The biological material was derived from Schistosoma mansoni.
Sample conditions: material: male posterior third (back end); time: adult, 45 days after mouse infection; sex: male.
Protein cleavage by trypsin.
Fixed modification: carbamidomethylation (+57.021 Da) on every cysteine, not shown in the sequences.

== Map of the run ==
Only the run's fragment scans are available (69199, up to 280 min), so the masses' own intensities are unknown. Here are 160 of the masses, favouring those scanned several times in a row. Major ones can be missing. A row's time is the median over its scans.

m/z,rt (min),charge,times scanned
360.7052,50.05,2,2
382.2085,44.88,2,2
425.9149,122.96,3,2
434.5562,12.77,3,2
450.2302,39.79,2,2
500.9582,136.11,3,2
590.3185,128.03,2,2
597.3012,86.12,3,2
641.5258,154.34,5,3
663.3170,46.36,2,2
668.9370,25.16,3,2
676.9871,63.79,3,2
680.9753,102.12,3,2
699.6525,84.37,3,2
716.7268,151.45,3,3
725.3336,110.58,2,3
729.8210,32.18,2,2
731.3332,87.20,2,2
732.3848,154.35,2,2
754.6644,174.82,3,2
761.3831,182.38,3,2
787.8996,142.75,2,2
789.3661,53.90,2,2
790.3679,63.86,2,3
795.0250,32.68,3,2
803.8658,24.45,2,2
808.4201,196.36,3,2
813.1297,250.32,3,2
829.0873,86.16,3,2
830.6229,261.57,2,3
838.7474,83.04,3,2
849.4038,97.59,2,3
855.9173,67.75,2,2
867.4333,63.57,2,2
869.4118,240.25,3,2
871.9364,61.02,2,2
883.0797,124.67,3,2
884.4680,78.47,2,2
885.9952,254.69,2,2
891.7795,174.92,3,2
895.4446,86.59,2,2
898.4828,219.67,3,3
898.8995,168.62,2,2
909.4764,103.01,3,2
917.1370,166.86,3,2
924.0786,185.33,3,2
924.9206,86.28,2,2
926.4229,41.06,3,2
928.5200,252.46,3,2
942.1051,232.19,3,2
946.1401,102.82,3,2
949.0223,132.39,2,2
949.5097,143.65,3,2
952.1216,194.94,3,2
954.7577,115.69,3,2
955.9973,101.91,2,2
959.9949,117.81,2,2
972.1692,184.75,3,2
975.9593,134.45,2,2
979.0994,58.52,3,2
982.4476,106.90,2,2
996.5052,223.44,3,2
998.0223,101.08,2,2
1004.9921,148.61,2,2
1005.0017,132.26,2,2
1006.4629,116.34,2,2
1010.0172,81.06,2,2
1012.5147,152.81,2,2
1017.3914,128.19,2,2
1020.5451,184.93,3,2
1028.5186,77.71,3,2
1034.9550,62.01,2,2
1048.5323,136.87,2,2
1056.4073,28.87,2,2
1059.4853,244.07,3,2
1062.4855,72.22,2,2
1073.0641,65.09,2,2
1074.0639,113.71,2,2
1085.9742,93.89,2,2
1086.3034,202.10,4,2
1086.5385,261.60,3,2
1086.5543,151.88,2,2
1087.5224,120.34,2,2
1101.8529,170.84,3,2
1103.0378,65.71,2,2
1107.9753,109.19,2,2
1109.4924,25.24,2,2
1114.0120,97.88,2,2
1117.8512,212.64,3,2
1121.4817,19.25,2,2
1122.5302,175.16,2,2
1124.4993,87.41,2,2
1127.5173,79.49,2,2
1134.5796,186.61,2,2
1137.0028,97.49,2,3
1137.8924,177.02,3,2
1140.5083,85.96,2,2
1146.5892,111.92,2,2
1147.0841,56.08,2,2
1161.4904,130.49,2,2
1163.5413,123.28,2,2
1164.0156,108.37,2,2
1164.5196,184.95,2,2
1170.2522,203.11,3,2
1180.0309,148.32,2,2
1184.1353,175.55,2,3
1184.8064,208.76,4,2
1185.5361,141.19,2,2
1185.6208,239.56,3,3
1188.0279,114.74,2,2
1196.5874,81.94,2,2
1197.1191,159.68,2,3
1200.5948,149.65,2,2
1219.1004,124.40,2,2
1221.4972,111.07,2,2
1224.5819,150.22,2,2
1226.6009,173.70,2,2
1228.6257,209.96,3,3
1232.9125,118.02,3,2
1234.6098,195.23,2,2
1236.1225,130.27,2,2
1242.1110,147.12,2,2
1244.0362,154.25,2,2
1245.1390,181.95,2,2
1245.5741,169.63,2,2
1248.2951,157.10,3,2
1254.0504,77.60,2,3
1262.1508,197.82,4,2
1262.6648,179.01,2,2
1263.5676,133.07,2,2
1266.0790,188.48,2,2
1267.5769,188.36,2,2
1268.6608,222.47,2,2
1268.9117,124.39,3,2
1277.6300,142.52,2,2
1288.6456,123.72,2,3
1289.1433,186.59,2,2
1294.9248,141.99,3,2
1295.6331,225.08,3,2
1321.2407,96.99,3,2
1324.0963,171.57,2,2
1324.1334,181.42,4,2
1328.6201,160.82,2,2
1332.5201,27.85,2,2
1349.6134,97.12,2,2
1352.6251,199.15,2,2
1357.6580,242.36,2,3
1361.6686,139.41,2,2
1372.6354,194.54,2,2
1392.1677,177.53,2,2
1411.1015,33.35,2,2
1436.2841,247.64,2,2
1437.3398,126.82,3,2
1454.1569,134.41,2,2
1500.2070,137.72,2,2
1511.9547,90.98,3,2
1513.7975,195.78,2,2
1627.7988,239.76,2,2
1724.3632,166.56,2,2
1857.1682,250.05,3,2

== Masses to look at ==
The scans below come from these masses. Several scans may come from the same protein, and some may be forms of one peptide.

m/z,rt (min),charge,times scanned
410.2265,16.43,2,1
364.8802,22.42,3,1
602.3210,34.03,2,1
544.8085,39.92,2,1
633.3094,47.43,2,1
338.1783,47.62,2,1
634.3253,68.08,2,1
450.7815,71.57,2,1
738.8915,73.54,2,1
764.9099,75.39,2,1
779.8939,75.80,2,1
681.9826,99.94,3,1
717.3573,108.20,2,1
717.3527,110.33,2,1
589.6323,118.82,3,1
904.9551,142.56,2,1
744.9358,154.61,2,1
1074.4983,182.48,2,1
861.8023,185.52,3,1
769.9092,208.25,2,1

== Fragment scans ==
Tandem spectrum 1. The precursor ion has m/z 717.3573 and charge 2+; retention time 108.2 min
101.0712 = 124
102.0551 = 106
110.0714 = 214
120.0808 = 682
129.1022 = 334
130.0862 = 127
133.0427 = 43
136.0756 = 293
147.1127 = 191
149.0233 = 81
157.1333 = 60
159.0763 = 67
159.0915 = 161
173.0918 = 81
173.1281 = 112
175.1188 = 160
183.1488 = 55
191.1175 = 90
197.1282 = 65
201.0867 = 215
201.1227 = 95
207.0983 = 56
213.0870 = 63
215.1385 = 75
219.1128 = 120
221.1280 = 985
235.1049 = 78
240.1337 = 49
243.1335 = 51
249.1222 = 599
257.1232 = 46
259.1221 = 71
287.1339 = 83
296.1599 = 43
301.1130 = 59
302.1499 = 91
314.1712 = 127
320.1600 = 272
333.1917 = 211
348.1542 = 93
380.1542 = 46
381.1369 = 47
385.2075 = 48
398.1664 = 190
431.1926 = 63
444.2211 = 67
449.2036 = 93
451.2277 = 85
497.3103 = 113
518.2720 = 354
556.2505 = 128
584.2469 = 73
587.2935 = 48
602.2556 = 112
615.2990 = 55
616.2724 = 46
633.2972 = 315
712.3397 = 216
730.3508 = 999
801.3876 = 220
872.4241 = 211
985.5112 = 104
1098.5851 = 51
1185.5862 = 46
Best hit: TFAELAAPN[Deamidated]GQWK (confidence 99%)
Protein: Cytochrome-c oxidase (G4VS06)
Fragment assignments:
m/z 730.3508: y6
m/z 221.1280: a2
m/z 120.0808: imm(F)
m/z 249.1222: b2
m/z 518.2720: y4
m/z 129.1022: y1-H2O
m/z 633.2972: y5
m/z 320.1600: b3
m/z 801.3876: y7
m/z 201.0867: AE internal
m/z 333.1917: y2
m/z 872.4241: y8
m/z 147.1127: y1
m/z 398.1664: PN[Deamidated]GQ internal
m/z 159.0915: imm(W)
m/z 130.0862: y1-NH3
m/z 314.1712: AEL internal
m/z 101.0712: imm(Q)
m/z 219.1128: FA internal
m/z 102.0551: imm(E)
m/z 985.5112: y9
m/z 449.2036: b4
m/z 348.1542: FAE internal
m/z 302.1499: b3-H2O
m/z 191.1175: FA-CO internal
m/z 173.0918: AE-CO internal
m/z 215.1385: EL-CO internal
m/z 584.2469: PN[Deamidated]GQW internal
m/z 444.2211: y3-NH3
m/z 431.1926: b4-H2O
m/z 213.0870: PN[Deamidated] internal
m/z 301.1130: N[Deamidated]GQ internal
m/z 243.1335: EL internal
m/z 240.1337: AAP internal
m/z 385.2075: AELA internal
m/z 616.2724: y5-NH3
m/z 1185.5862: y11
m/z 296.1599: AEL-H2O internal

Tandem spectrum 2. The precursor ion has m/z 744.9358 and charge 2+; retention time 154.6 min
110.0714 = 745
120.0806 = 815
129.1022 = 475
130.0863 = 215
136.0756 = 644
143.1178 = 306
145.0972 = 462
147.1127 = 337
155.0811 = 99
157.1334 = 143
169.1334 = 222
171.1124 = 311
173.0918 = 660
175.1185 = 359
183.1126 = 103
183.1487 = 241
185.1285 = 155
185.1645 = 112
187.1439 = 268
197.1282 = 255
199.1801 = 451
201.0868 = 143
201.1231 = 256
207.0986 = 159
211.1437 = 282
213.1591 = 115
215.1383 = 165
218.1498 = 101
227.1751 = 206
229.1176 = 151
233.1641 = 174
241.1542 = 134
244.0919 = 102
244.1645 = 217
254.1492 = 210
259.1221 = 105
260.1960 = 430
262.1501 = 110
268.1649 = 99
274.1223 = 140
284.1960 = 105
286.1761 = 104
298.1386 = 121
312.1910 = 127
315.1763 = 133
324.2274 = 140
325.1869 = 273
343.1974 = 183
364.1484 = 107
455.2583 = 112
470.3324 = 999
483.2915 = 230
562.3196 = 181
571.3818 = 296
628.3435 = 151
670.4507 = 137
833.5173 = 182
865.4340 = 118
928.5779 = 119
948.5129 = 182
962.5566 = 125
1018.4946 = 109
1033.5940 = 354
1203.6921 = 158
Best hit: TALGLAEYVTPILK (confidence 99%)
Protein: Ubiquitin-like-conjugating enzyme ATG3 (G4VTM4)
Fragment assignments:
m/z 470.3324: y4
m/z 173.0918: b2
m/z 136.0756: imm(Y)
m/z 129.1022: y1-H2O
m/z 145.0972: a2
m/z 260.1960: y2
m/z 1033.5940: y9
m/z 147.1127: y1
m/z 571.3818: y5
m/z 325.1869: b4-H2O
m/z 130.0863: y1-NH3
m/z 343.1974: b4
m/z 833.5173: y7
m/z 1203.6921: y11
m/z 324.2274: PIL internal
m/z 670.4507: y6
m/z 312.1910: TPI internal
m/z 962.5566: y8
m/z 364.1484: AEY internal
m/z 284.1960: LGL internal
m/z 286.1761: b3
m/z 155.0811: b2-H2O
m/z 268.1649: b3-H2O

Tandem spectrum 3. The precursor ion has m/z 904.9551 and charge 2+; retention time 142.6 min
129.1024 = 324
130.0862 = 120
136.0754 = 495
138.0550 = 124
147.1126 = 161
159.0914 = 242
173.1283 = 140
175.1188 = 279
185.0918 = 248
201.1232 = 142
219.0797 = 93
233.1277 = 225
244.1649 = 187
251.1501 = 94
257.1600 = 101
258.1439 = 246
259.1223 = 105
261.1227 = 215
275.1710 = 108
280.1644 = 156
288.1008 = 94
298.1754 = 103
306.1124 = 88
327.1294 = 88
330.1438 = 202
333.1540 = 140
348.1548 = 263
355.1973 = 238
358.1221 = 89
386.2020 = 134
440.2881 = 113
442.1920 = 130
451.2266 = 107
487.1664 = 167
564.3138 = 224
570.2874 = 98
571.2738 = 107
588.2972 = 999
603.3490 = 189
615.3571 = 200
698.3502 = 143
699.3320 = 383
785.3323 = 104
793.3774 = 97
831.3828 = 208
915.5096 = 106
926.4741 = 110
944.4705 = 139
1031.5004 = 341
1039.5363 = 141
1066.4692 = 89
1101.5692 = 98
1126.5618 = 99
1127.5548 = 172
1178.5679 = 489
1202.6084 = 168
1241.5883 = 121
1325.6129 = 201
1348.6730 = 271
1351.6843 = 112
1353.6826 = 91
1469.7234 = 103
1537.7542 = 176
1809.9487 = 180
Best hit: YPSLGIFSIDQPSEQK (confidence 99%)
Protein: Syntaxin-12, putative (G4LZ54)
Fragment assignments:
m/z 588.2972: y5
m/z 136.0754: imm(Y)
m/z 1178.5679: y10
m/z 699.3320: y6-NH3
m/z 1031.5004: y9
m/z 129.1024: y1-H2O
m/z 1348.6730: y12
m/z 348.1548: b3
m/z 185.0918: PS internal
m/z 258.1439: y2-NH3
m/z 355.1973: PSLG internal
m/z 233.1277: a2
m/z 261.1227: b2
m/z 831.3828: y7
m/z 330.1438: b3-H2O
m/z 147.1126: y1
m/z 280.1644: PSL-H2O internal
m/z 698.3502: y6-H2O
m/z 201.1232: SL internal
m/z 173.1283: SL-CO internal
m/z 944.4705: y8
m/z 386.2020: y3-H2O
m/z 442.1920: QPSE internal
m/z 130.0862: y1-NH3
m/z 275.1710: y2
m/z 571.2738: y5-NH3
m/z 298.1754: PSL internal
m/z 257.1600: y2-H2O
m/z 570.2874: y5-H2O

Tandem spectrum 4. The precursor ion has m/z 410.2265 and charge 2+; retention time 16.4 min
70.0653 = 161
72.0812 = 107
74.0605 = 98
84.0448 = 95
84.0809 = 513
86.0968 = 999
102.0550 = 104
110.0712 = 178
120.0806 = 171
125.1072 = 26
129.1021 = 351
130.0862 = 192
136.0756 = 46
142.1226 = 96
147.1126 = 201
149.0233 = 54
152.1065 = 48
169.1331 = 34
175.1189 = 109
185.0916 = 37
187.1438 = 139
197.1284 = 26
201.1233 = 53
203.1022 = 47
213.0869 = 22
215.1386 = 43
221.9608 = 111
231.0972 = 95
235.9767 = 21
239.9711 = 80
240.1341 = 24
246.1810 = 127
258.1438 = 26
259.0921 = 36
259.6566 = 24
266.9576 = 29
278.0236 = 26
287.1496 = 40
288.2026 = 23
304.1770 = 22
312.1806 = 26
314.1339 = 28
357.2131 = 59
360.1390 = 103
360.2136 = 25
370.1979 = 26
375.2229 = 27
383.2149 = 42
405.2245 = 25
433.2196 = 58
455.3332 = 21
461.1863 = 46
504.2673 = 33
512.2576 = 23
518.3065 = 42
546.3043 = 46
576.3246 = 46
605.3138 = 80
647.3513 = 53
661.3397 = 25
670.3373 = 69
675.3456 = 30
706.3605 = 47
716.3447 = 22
Best hit: LTTEEVK (confidence 99%)
Protein: Cytochrome-c oxidase (G4VS06)
Fragment assignments:
m/z 86.0968: imm(L/I)
m/z 84.0809: imm(K-NH3)
m/z 129.1021: y1-H2O
m/z 147.1126: y1
m/z 130.0862: y1-NH3
m/z 187.1438: a2
m/z 246.1810: y2
m/z 72.0812: imm(V)
m/z 102.0550: imm(E)
m/z 360.1390: TEE internal
m/z 74.0605: imm(T)
m/z 84.0448: imm(E-H2O)
m/z 605.3138: y5
m/z 357.2131: y3-H2O
m/z 706.3605: y6
m/z 461.1863: TTEE internal
m/z 215.1386: b2
m/z 504.2673: y4
m/z 375.2229: y3
m/z 197.1284: b2-H2O

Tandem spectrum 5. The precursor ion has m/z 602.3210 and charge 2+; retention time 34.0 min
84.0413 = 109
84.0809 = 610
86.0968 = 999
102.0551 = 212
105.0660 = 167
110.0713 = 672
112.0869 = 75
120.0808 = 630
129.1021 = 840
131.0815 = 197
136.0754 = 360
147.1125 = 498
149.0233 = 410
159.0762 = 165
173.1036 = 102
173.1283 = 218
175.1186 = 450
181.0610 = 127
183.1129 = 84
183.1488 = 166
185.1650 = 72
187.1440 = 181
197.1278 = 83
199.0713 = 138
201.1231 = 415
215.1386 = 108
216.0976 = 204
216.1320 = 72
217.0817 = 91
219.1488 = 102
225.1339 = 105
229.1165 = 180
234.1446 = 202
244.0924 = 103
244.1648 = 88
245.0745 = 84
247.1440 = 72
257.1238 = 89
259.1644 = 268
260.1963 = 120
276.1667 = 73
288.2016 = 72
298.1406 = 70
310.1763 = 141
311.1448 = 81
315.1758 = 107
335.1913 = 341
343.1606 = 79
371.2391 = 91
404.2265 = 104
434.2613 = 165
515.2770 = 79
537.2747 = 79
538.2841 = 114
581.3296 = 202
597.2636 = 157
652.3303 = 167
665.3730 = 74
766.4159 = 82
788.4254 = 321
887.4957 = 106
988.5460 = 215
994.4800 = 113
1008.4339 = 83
Best hit: SQTVGNEVITR (confidence 99%)
Protein: Putative nachr subunit (A0A3Q0KNG9)
Fragment assignments:
m/z 86.0968: imm(L/I)
m/z 175.1186: y1
m/z 788.4254: y7
m/z 988.5460: y9
m/z 102.0551: imm(E)
m/z 216.0976: b2
m/z 199.0713: b2-NH3
m/z 887.4957: y8
m/z 371.2391: y3-H2O
m/z 343.1606: NEV internal
m/z 112.0869: imm(R-NH3)
m/z 276.1667: y2

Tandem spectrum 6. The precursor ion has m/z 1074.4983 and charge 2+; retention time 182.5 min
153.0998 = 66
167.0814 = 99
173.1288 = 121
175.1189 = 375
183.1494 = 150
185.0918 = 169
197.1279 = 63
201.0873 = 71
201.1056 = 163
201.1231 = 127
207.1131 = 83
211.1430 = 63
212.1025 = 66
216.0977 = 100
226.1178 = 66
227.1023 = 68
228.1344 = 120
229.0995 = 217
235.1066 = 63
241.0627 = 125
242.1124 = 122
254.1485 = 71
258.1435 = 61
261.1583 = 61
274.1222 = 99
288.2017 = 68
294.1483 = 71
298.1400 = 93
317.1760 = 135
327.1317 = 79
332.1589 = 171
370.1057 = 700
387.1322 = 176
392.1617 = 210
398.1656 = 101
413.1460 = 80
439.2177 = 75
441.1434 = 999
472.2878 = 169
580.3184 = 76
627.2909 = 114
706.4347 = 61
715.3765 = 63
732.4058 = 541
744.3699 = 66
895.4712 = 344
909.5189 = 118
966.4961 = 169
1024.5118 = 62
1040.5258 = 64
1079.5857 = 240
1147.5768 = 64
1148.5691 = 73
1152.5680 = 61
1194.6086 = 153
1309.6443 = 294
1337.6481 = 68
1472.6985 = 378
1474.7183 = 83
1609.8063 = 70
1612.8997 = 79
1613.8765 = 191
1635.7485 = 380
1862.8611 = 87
Best hit: NGIPMYYDDLAYPYPSIR (confidence 90%)
Protein: Cytochrome-c oxidase (G4VS06)
Fragment assignments:
m/z 732.4058: y6
m/z 1635.7485: y13
m/z 1472.6985: y12
m/z 175.1189: y1
m/z 895.4712: y7
m/z 1309.6443: y11
m/z 1079.5857: y9
m/z 392.1617: PMY internal
m/z 332.1589: AYP internal
m/z 472.2878: y4
m/z 966.4961: y8
m/z 1194.6086: y10
m/z 288.2017: y2
m/z 715.3765: y6-NH3

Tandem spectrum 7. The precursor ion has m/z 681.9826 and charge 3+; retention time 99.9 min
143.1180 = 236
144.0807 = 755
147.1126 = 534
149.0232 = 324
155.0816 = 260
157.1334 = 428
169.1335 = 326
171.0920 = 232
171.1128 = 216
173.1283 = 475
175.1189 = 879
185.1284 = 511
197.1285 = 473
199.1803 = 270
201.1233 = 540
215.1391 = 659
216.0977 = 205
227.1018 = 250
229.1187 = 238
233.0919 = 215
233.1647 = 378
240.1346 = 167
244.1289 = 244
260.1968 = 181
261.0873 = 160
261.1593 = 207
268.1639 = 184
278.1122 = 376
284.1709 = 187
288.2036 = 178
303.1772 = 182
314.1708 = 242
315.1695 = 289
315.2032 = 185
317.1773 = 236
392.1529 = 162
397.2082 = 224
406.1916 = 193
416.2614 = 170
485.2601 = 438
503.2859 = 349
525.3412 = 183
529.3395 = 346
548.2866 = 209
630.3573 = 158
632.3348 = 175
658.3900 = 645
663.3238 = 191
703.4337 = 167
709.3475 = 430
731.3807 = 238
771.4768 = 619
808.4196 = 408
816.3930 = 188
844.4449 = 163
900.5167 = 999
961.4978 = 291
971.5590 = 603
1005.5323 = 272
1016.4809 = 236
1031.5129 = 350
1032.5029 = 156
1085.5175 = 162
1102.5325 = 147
Best hit: YNNVFSYTSNSHDNLLR (confidence 90%)
Protein: Edp1-related (A0A3Q0KUA7)
Fragment assignments:
m/z 175.1189: y1
m/z 278.1122: b2
m/z 288.2036: y2
m/z 392.1529: b3
m/z 261.0873: b2-NH3
m/z 630.3573: y5

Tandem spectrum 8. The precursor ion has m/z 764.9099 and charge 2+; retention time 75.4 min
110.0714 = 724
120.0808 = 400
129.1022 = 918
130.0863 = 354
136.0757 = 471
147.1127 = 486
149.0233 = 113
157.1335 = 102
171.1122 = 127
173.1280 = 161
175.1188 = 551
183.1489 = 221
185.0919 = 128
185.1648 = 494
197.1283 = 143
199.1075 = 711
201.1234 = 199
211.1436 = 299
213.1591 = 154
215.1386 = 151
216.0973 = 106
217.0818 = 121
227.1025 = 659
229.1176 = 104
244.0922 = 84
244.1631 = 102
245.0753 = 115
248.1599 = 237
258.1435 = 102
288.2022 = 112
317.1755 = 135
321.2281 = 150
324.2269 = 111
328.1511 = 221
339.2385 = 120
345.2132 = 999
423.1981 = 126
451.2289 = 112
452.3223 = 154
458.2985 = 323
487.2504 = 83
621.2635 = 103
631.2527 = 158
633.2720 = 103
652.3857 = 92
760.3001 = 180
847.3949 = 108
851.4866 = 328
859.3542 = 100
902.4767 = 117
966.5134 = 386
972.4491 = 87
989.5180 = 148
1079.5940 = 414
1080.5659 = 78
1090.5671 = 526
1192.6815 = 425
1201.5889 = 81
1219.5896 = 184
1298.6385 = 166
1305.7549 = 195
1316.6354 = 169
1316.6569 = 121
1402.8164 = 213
Best hit: IVPETSTDEVLPTK (confidence 99%)
Protein: Protein RER1 (G4LUA8)
Fragment assignments:
m/z 345.2132: y3
m/z 129.1022: y1-H2O
m/z 1090.5671: y10
m/z 185.1648: a2
m/z 147.1127: y1
m/z 130.0863: y1-NH3
m/z 458.2985: y4
m/z 248.1599: y2
m/z 328.1511: PET internal
m/z 1219.5896: y11
m/z 1298.6385: y12-H2O
m/z 631.2527: PETSTD internal
m/z 213.1591: b2
m/z 989.5180: y9
m/z 1316.6569: y12
m/z 902.4767: y8
m/z 972.4491: b9
m/z 1201.5889: y11-H2O

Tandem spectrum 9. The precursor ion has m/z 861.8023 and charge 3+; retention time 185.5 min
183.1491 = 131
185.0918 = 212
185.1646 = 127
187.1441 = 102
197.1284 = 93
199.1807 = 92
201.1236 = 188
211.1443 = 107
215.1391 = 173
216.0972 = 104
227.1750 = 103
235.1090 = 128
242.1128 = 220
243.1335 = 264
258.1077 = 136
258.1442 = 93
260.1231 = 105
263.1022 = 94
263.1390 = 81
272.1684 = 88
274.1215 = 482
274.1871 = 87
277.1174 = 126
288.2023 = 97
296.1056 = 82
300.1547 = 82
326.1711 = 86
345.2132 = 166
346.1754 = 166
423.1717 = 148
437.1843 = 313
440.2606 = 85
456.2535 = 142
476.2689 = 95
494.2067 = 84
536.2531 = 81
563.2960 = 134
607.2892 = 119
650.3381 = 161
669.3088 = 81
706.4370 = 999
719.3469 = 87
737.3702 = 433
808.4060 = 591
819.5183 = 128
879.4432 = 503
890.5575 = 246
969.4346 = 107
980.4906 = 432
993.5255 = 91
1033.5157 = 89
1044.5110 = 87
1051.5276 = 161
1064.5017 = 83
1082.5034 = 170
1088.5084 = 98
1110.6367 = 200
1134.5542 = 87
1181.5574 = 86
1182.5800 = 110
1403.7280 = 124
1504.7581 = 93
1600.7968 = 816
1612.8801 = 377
Best hit: LEILSLSQVPPEFHEVGILSGYR (confidence 60%)
Protein: Putative progestin and adipoq receptor family member VI (G4VCE0), if the peptide is right
Fragment assignments:
m/z 1600.7968: y14
m/z 243.1335: b2
m/z 215.1391: a2
m/z 993.5255: y9

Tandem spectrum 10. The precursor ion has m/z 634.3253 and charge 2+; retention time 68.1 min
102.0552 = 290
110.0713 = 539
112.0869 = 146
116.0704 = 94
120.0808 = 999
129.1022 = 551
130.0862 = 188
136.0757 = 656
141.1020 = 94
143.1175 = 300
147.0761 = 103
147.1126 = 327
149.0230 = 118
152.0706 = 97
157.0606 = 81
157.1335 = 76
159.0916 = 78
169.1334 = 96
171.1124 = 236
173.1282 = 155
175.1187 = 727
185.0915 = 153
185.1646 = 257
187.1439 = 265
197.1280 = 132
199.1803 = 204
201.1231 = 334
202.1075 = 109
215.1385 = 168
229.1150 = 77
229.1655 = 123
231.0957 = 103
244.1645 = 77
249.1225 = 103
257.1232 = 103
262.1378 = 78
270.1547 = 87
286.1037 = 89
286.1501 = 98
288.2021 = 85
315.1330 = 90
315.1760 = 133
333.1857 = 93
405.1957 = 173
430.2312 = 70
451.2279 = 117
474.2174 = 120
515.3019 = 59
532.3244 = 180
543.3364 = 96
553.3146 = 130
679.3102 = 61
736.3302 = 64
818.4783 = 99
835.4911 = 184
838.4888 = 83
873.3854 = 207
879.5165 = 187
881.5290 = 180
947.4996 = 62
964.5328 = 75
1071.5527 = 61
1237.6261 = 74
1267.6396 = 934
Best hit: SSEEFRPFLR (confidence 99%)
Protein: Protein RER1 (G4LUA8)
Fragment assignments:
m/z 120.0808: imm(F)
m/z 1267.6396: precursor
m/z 175.1187: y1
m/z 102.0552: imm(E)
m/z 835.4911: y6
m/z 532.3244: y4
m/z 112.0869: imm(R-NH3)
m/z 147.0761: a2
m/z 286.1037: b3-H2O
m/z 288.2021: y2
m/z 157.0606: b2-H2O
m/z 964.5328: y7
m/z 736.3302: b6
m/z 947.4996: y7-NH3
m/z 515.3019: y4-NH3

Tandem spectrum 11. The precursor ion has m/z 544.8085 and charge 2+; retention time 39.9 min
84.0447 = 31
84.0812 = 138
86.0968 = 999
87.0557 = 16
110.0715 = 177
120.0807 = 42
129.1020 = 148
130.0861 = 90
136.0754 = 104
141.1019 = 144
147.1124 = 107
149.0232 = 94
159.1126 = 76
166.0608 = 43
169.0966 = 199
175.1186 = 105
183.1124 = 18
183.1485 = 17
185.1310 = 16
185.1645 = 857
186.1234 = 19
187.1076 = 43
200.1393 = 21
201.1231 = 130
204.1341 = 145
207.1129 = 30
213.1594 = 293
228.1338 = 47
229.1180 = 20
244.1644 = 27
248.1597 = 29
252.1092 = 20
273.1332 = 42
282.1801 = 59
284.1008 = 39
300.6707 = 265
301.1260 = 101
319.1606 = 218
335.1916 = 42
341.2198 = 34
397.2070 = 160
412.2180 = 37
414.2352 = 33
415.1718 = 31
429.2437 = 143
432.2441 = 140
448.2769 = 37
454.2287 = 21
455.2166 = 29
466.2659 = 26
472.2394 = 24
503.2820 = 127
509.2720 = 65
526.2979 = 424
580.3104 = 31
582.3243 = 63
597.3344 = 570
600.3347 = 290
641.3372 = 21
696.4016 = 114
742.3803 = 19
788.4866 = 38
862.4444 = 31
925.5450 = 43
Best hit: YHNLILSTK (confidence 99%)
Protein: Syntaxin-12, putative (G4LZ54)
Fragment assignments:
m/z 86.0968: imm(L/I)
m/z 110.0715: imm(H)
m/z 129.1020: y1-H2O
m/z 84.0812: imm(K-NH3)
m/z 147.1124: y1
m/z 136.0754: imm(Y)
m/z 301.1260: b2
m/z 130.0861: y1-NH3
m/z 925.5450: y8
m/z 273.1332: a2
m/z 335.1916: y3
m/z 788.4866: y7
m/z 448.2769: y4
m/z 341.2198: NLI internal
m/z 415.1718: b3
m/z 248.1597: y2
m/z 641.3372: b5
m/z 87.0557: imm(N)

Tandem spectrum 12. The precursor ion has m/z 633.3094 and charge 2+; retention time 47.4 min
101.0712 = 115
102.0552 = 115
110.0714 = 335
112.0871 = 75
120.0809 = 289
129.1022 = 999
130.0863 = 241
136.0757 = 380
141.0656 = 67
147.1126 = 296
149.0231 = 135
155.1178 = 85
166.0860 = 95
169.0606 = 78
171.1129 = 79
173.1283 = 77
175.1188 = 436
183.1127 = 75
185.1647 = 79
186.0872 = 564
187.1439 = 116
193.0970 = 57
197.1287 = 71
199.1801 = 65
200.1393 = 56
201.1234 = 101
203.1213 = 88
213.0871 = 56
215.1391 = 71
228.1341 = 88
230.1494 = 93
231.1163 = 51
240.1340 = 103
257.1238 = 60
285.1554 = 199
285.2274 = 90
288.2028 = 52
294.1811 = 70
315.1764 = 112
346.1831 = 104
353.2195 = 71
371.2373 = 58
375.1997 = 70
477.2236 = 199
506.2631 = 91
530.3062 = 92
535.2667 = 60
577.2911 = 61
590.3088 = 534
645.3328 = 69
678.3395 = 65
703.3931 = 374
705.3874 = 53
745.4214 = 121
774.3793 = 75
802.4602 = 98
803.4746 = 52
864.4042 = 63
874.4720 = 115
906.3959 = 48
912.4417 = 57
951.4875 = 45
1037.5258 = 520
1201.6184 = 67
Best hit: LTNYEDLQNR (confidence 90%)
Protein: Edp1-related (A0A3Q0KUA7)
Fragment assignments:
m/z 175.1188: y1
m/z 136.0757: imm(Y)
m/z 187.1439: a2
m/z 102.0552: imm(E)
m/z 101.0712: imm(Q)
m/z 530.3062: y4
m/z 774.3793: y6
m/z 112.0871: imm(R-NH3)
m/z 215.1391: b2
m/z 197.1287: b2-H2O
m/z 645.3328: y5

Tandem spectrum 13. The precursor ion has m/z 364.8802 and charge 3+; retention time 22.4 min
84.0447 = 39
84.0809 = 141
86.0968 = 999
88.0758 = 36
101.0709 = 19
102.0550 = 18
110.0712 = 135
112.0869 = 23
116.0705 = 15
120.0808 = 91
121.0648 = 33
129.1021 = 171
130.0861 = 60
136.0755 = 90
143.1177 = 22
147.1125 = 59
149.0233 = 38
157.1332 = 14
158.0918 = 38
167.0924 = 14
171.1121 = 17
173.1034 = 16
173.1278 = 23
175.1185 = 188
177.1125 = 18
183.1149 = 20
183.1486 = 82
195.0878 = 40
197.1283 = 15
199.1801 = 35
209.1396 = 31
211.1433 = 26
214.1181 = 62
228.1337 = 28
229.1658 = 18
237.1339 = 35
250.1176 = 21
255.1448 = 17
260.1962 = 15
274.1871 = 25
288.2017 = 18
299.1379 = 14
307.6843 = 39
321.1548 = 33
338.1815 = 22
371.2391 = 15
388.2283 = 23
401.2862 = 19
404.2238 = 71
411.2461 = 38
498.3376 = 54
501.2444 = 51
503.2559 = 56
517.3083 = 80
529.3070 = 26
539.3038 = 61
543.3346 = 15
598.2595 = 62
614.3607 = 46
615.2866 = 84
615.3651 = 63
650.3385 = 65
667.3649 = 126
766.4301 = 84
Best hit: LGGVVQQHVR (confidence 99%)
Protein: Syntaxin-12, putative (G4LZ54)
Fragment assignments:
m/z 86.0968: imm(L/I)
m/z 175.1185: y1
m/z 110.0712: imm(H)
m/z 667.3649: y5
m/z 766.4301: y6
m/z 650.3385: y5-NH3
m/z 214.1181: GGV internal
m/z 539.3038: y4
m/z 84.0447: imm(Q-NH3)
m/z 411.2461: y3
m/z 158.0918: y1-NH3
m/z 237.1339: HV internal
m/z 209.1396: HV-CO internal
m/z 228.1337: b3
m/z 274.1871: y2
m/z 112.0869: imm(R-NH3)
m/z 143.1177: a2
m/z 101.0709: imm(Q)
m/z 171.1121: b2

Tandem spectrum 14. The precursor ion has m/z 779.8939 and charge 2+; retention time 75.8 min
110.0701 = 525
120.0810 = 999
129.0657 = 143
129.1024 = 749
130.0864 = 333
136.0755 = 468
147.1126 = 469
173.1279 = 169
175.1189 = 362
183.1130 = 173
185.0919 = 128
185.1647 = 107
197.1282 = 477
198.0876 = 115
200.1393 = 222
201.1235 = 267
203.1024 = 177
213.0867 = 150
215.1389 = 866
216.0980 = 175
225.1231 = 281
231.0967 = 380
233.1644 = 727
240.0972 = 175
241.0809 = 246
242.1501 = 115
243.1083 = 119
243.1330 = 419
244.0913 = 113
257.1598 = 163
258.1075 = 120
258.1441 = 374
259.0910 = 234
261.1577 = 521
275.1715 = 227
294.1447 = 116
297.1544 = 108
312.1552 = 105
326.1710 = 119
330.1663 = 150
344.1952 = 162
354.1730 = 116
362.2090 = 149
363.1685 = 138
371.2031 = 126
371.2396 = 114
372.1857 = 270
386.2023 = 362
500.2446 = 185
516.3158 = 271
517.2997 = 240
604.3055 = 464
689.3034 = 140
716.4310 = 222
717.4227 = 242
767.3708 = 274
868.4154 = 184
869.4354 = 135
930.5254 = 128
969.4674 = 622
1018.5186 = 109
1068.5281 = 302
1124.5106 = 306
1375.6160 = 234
Best hit: FLTEVTTYSQQNK (confidence 75%); or FLTEVTTYSQNQK (confidence 25%)
Protein: Rho GTPase-activating protein 68F (A0A5K4F9V7), if the peptide is right
Fragment assignments for the first candidate:
m/z 120.0810: imm(F)
m/z 129.1024: y1-H2O
m/z 233.1644: a2
m/z 969.4674: y8
m/z 261.1577: b2
m/z 147.1126: y1
m/z 136.0755: imm(Y)
m/z 604.3055: y5
m/z 130.0864: y1-NH3
m/z 1068.5281: y9
m/z 767.3708: y6
m/z 372.1857: y3-NH3
m/z 500.2446: y4-NH3
m/z 868.4154: y7
m/z 344.1952: b3-H2O
m/z 330.1663: TEV internal
m/z 362.2090: b3
m/z 371.2031: y3-H2O
m/z 312.1552: TEV-H2O internal

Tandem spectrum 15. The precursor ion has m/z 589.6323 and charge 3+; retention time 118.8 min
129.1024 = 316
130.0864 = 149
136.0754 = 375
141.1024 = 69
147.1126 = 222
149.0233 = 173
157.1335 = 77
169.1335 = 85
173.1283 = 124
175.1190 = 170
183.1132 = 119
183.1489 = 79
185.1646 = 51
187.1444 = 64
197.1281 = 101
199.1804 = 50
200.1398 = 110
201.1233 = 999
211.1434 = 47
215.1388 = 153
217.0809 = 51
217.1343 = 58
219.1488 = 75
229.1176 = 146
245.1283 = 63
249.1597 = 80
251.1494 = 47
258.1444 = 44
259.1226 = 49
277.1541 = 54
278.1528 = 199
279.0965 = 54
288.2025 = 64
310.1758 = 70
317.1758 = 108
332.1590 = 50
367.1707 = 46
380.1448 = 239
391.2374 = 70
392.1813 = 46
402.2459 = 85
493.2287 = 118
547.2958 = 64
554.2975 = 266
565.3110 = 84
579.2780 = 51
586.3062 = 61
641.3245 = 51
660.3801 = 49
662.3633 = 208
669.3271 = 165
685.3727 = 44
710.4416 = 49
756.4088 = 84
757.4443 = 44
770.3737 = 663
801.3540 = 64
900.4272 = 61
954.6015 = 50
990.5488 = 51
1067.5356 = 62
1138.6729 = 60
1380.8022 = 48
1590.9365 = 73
Best hit: TQHFYDVLTPYAVGR (confidence 90%)
Protein: Protein RER1 (G4LUA8)
Fragment assignments:
m/z 136.0754: imm(Y)
m/z 662.3633: y6
m/z 175.1190: y1
m/z 402.2459: y4
m/z 565.3110: y5
m/z 367.1707: b3

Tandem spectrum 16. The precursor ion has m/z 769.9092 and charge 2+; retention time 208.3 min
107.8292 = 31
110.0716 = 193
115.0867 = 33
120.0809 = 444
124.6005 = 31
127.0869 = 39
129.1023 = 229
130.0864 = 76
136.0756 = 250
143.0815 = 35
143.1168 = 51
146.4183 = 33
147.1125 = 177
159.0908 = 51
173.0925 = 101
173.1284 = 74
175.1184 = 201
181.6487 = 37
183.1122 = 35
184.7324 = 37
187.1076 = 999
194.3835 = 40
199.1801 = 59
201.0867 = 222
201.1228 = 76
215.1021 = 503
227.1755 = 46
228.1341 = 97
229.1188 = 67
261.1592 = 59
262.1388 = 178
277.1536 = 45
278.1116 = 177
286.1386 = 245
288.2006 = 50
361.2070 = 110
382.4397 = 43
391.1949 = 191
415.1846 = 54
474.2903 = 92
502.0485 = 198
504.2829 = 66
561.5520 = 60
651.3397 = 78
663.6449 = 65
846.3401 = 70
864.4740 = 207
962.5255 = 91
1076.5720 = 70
Best hit: DVAEFLYNILVDK (confidence 99%)
Protein: ADP-ribosylation factor-related protein 1 (A0A5K4EA31)
Fragment assignments:
m/z 187.1076: a2
m/z 215.1021: b2
m/z 120.0809: imm(F)
m/z 136.0756: imm(Y)
m/z 286.1386: b3
m/z 129.1023: y1-H2O
m/z 201.0867: AE internal
m/z 864.4740: y7
m/z 391.1949: LYN internal
m/z 262.1388: y2
m/z 278.1116: YN internal
m/z 147.1125: y1
m/z 361.2070: y3
m/z 173.0925: AE-CO internal
m/z 228.1341: NI internal
m/z 474.2903: y4
m/z 130.0864: y1-NH3
m/z 504.2829: LYNI internal
m/z 261.1592: FL internal
m/z 199.1801: IL-CO internal
m/z 415.1846: b4
m/z 227.1755: IL internal
m/z 277.1536: LY internal

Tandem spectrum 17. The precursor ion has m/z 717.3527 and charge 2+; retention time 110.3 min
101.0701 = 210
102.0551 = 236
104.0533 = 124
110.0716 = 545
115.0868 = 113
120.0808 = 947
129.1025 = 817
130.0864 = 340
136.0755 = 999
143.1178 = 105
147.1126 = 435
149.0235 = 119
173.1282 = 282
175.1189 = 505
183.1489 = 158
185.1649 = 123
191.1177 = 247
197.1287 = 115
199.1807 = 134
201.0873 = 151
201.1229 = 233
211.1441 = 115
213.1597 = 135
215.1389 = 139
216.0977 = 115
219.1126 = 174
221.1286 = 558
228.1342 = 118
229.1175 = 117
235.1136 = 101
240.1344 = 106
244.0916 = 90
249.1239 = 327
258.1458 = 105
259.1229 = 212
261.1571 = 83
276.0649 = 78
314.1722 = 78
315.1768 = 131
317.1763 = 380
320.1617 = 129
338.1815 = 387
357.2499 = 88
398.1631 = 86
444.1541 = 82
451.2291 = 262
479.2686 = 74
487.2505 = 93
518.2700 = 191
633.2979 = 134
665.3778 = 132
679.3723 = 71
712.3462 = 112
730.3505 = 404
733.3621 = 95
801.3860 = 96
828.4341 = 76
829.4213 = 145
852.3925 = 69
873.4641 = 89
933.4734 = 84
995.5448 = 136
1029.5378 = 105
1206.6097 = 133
The same precursor as scan 1, but 2 min later. Shared peaks include scan 1's b2, b3, y1, y4, y5, y6 and y7.
Best hit: TFAELAAPN[Deamidated]GQWK (confidence 99%)
Protein: Cytochrome-c oxidase (G4VS06)
Fragment assignments:
m/z 120.0808: imm(F)
m/z 129.1025: y1-H2O
m/z 221.1286: a2
m/z 147.1126: y1
m/z 730.3505: y6
m/z 130.0864: y1-NH3
m/z 249.1239: b2
m/z 102.0551: imm(E)
m/z 101.0701: imm(Q)
m/z 518.2700: y4
m/z 633.2979: y5
m/z 320.1617: b3
m/z 240.1344: AAP internal
m/z 801.3860: y7
m/z 398.1631: PN[Deamidated]GQ internal
m/z 314.1722: AEL internal

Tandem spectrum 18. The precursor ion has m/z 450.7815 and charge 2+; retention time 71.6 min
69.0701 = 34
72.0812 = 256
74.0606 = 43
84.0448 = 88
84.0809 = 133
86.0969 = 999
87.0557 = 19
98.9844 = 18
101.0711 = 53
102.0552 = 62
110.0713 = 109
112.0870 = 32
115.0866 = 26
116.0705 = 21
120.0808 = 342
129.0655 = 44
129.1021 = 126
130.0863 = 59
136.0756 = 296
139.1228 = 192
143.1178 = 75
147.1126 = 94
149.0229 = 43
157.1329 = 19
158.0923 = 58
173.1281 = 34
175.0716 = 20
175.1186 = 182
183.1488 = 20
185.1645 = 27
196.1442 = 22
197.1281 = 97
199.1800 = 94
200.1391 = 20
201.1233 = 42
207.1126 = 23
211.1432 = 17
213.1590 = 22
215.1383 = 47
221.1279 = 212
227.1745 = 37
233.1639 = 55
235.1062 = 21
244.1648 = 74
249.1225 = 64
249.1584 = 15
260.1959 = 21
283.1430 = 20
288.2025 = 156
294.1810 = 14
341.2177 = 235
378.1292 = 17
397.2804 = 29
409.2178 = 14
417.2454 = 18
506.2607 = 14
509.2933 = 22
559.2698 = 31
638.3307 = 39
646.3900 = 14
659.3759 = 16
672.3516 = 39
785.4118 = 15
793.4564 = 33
Best hit: TFVVIPPK (confidence 98%)
Protein: Cytochrome-c oxidase (G4VS06)
Fragment assignments:
m/z 86.0969: imm(L/I)
m/z 120.0808: imm(F)
m/z 72.0812: imm(V)
m/z 341.2177: y3
m/z 221.1279: a2
m/z 84.0809: imm(K-NH3)
m/z 129.1021: y1-H2O
m/z 147.1126: y1
m/z 244.1648: y2
m/z 249.1225: b2
m/z 130.0863: y1-NH3
m/z 74.0606: a1
m/z 185.1645: VI-CO internal
m/z 213.1590: VI internal
m/z 183.1488: IP-CO internal
m/z 211.1432: IP internal

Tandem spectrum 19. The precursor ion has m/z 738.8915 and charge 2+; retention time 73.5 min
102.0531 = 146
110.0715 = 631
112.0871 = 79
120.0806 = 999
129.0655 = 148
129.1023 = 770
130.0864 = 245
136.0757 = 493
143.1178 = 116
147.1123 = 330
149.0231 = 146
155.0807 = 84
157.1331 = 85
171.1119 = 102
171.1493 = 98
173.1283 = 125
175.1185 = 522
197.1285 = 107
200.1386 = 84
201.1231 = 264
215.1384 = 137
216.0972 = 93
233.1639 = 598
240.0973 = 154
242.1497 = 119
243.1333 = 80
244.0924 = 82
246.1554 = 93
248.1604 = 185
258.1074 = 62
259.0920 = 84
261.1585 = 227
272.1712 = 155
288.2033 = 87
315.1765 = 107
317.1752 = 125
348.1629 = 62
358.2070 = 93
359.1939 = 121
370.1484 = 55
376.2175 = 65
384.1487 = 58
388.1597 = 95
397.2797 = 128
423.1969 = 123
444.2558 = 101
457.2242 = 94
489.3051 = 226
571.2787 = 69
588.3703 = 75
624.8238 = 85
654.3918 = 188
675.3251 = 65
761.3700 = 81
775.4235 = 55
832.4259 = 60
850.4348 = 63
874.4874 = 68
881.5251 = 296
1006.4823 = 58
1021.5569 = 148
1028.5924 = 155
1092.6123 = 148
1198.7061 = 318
Best hit: FLEQQNQVLQTK picked at isotope +1 (confidence 80%)
Protein: Keratin, type II cytoskeletal 1 (KRT1, P04264, Homo sapiens) (or a close relative), a common contaminant, if the peptide is right
Fragment assignments:
m/z 120.0806: imm(F)
m/z 129.1023: y1-H2O
m/z 233.1639: a2
m/z 147.1123: y1
m/z 130.0864: y1-NH3
m/z 261.1585: b2
m/z 489.3051: y4
m/z 248.1604: y2
m/z 102.0531: imm(E)
m/z 359.1939: y3-NH3
m/z 358.2070: y3-H2O
m/z 588.3703: y5
m/z 376.2175: y3

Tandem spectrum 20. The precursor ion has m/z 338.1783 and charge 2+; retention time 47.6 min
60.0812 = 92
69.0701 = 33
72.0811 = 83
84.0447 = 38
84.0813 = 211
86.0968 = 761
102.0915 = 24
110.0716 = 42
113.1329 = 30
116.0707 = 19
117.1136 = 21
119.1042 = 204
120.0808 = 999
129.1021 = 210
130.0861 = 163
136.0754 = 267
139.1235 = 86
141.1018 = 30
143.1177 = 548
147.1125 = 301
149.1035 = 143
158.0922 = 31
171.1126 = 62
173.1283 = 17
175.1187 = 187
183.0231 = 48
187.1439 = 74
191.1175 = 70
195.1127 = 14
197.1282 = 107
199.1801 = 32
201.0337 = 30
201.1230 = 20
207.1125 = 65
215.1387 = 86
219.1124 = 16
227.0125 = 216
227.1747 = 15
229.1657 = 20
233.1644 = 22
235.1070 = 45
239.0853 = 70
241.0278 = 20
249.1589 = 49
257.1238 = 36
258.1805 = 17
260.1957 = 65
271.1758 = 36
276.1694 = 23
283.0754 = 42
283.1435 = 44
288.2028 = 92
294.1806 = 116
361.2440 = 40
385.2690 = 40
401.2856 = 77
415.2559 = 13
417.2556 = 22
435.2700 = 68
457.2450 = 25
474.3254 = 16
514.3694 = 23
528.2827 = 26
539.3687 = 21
Best hit: unknown

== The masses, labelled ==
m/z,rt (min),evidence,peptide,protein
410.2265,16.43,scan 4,LTTEEVK,Cytochrome-c oxidase (G4VS06)
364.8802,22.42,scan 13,LGGVVQQHVR,"Syntaxin-12, putative (G4LZ54)"
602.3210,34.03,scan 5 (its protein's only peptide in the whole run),SQTVGNEVITR,Putative nachr subunit (A0A3Q0KNG9) (rests on one peptide)
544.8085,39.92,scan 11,YHNLILSTK,"Syntaxin-12, putative (G4LZ54)"
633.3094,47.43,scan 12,LTNYEDLQNR,Edp1-related (A0A3Q0KUA7)
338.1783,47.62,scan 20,not assigned,-
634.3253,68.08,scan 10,SSEEFRPFLR,Protein RER1 (G4LUA8)
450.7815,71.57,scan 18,TFVVIPPK,Cytochrome-c oxidase (G4VS06)
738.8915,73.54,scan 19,FLEQQNQVLQTK picked at isotope +1 (uncertain),"KRT1 of Homo sapiens (or a close relative), a contaminant, if the peptide is right"
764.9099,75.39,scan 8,IVPETSTDEVLPTK,Protein RER1 (G4LUA8)
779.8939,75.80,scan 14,FLTEVTTYSQQNK (uncertain),"Rho GTPase-activating protein 68F (A0A5K4F9V7), if the peptide is right"
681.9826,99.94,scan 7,YNNVFSYTSNSHDNLLR,Edp1-related (A0A3Q0KUA7)
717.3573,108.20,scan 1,TFAELAAPN[Deamidated]GQWK,Cytochrome-c oxidase (G4VS06)
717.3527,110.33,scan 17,TFAELAAPN[Deamidated]GQWK,Cytochrome-c oxidase (G4VS06)
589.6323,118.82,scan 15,TQHFYDVLTPYAVGR,Protein RER1 (G4LUA8)
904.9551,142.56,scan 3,YPSLGIFSIDQPSEQK,"Syntaxin-12, putative (G4LZ54)"
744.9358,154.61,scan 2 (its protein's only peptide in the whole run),TALGLAEYVTPILK,Ubiquitin-like-conjugating enzyme ATG3 (G4VTM4) (rests on one peptide)
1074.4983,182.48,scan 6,NGIPMYYDDLAYPYPSIR,Cytochrome-c oxidase (G4VS06)
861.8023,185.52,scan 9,LEILSLSQVPPEFHEVGILSGYR (uncertain),"Putative progestin and adipoq receptor family member VI (G4VCE0), if the peptide is right"
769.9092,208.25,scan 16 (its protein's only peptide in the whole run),DVAEFLYNILVDK,ADP-ribosylation factor-related protein 1 (A0A5K4EA31) (rests on one peptide)

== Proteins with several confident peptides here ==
- Scans 1, 4, 6, 17 and 18: 4 peptides of Cytochrome-c oxidase (G4VS06). These scans cover residues 52-69, 91-97, 107-119 and 141-148 of its 188 residues.
- Scans 3, 11 and 13: 3 peptides of Syntaxin-12, putative (G4LZ54). These scans cover residues 48-56, 99-108 and 122-137 of its 240 residues.
- Scans 7 and 12: 2 peptides of Edp1-related (A0A3Q0KUA7). These scans cover residues 112-121 and 152-168 of its 352 residues.
- Scans 8, 10 and 15: 3 peptides of Protein RER1 (G4LUA8). These scans cover residues 25-39 and 83-106 of its 183 residues.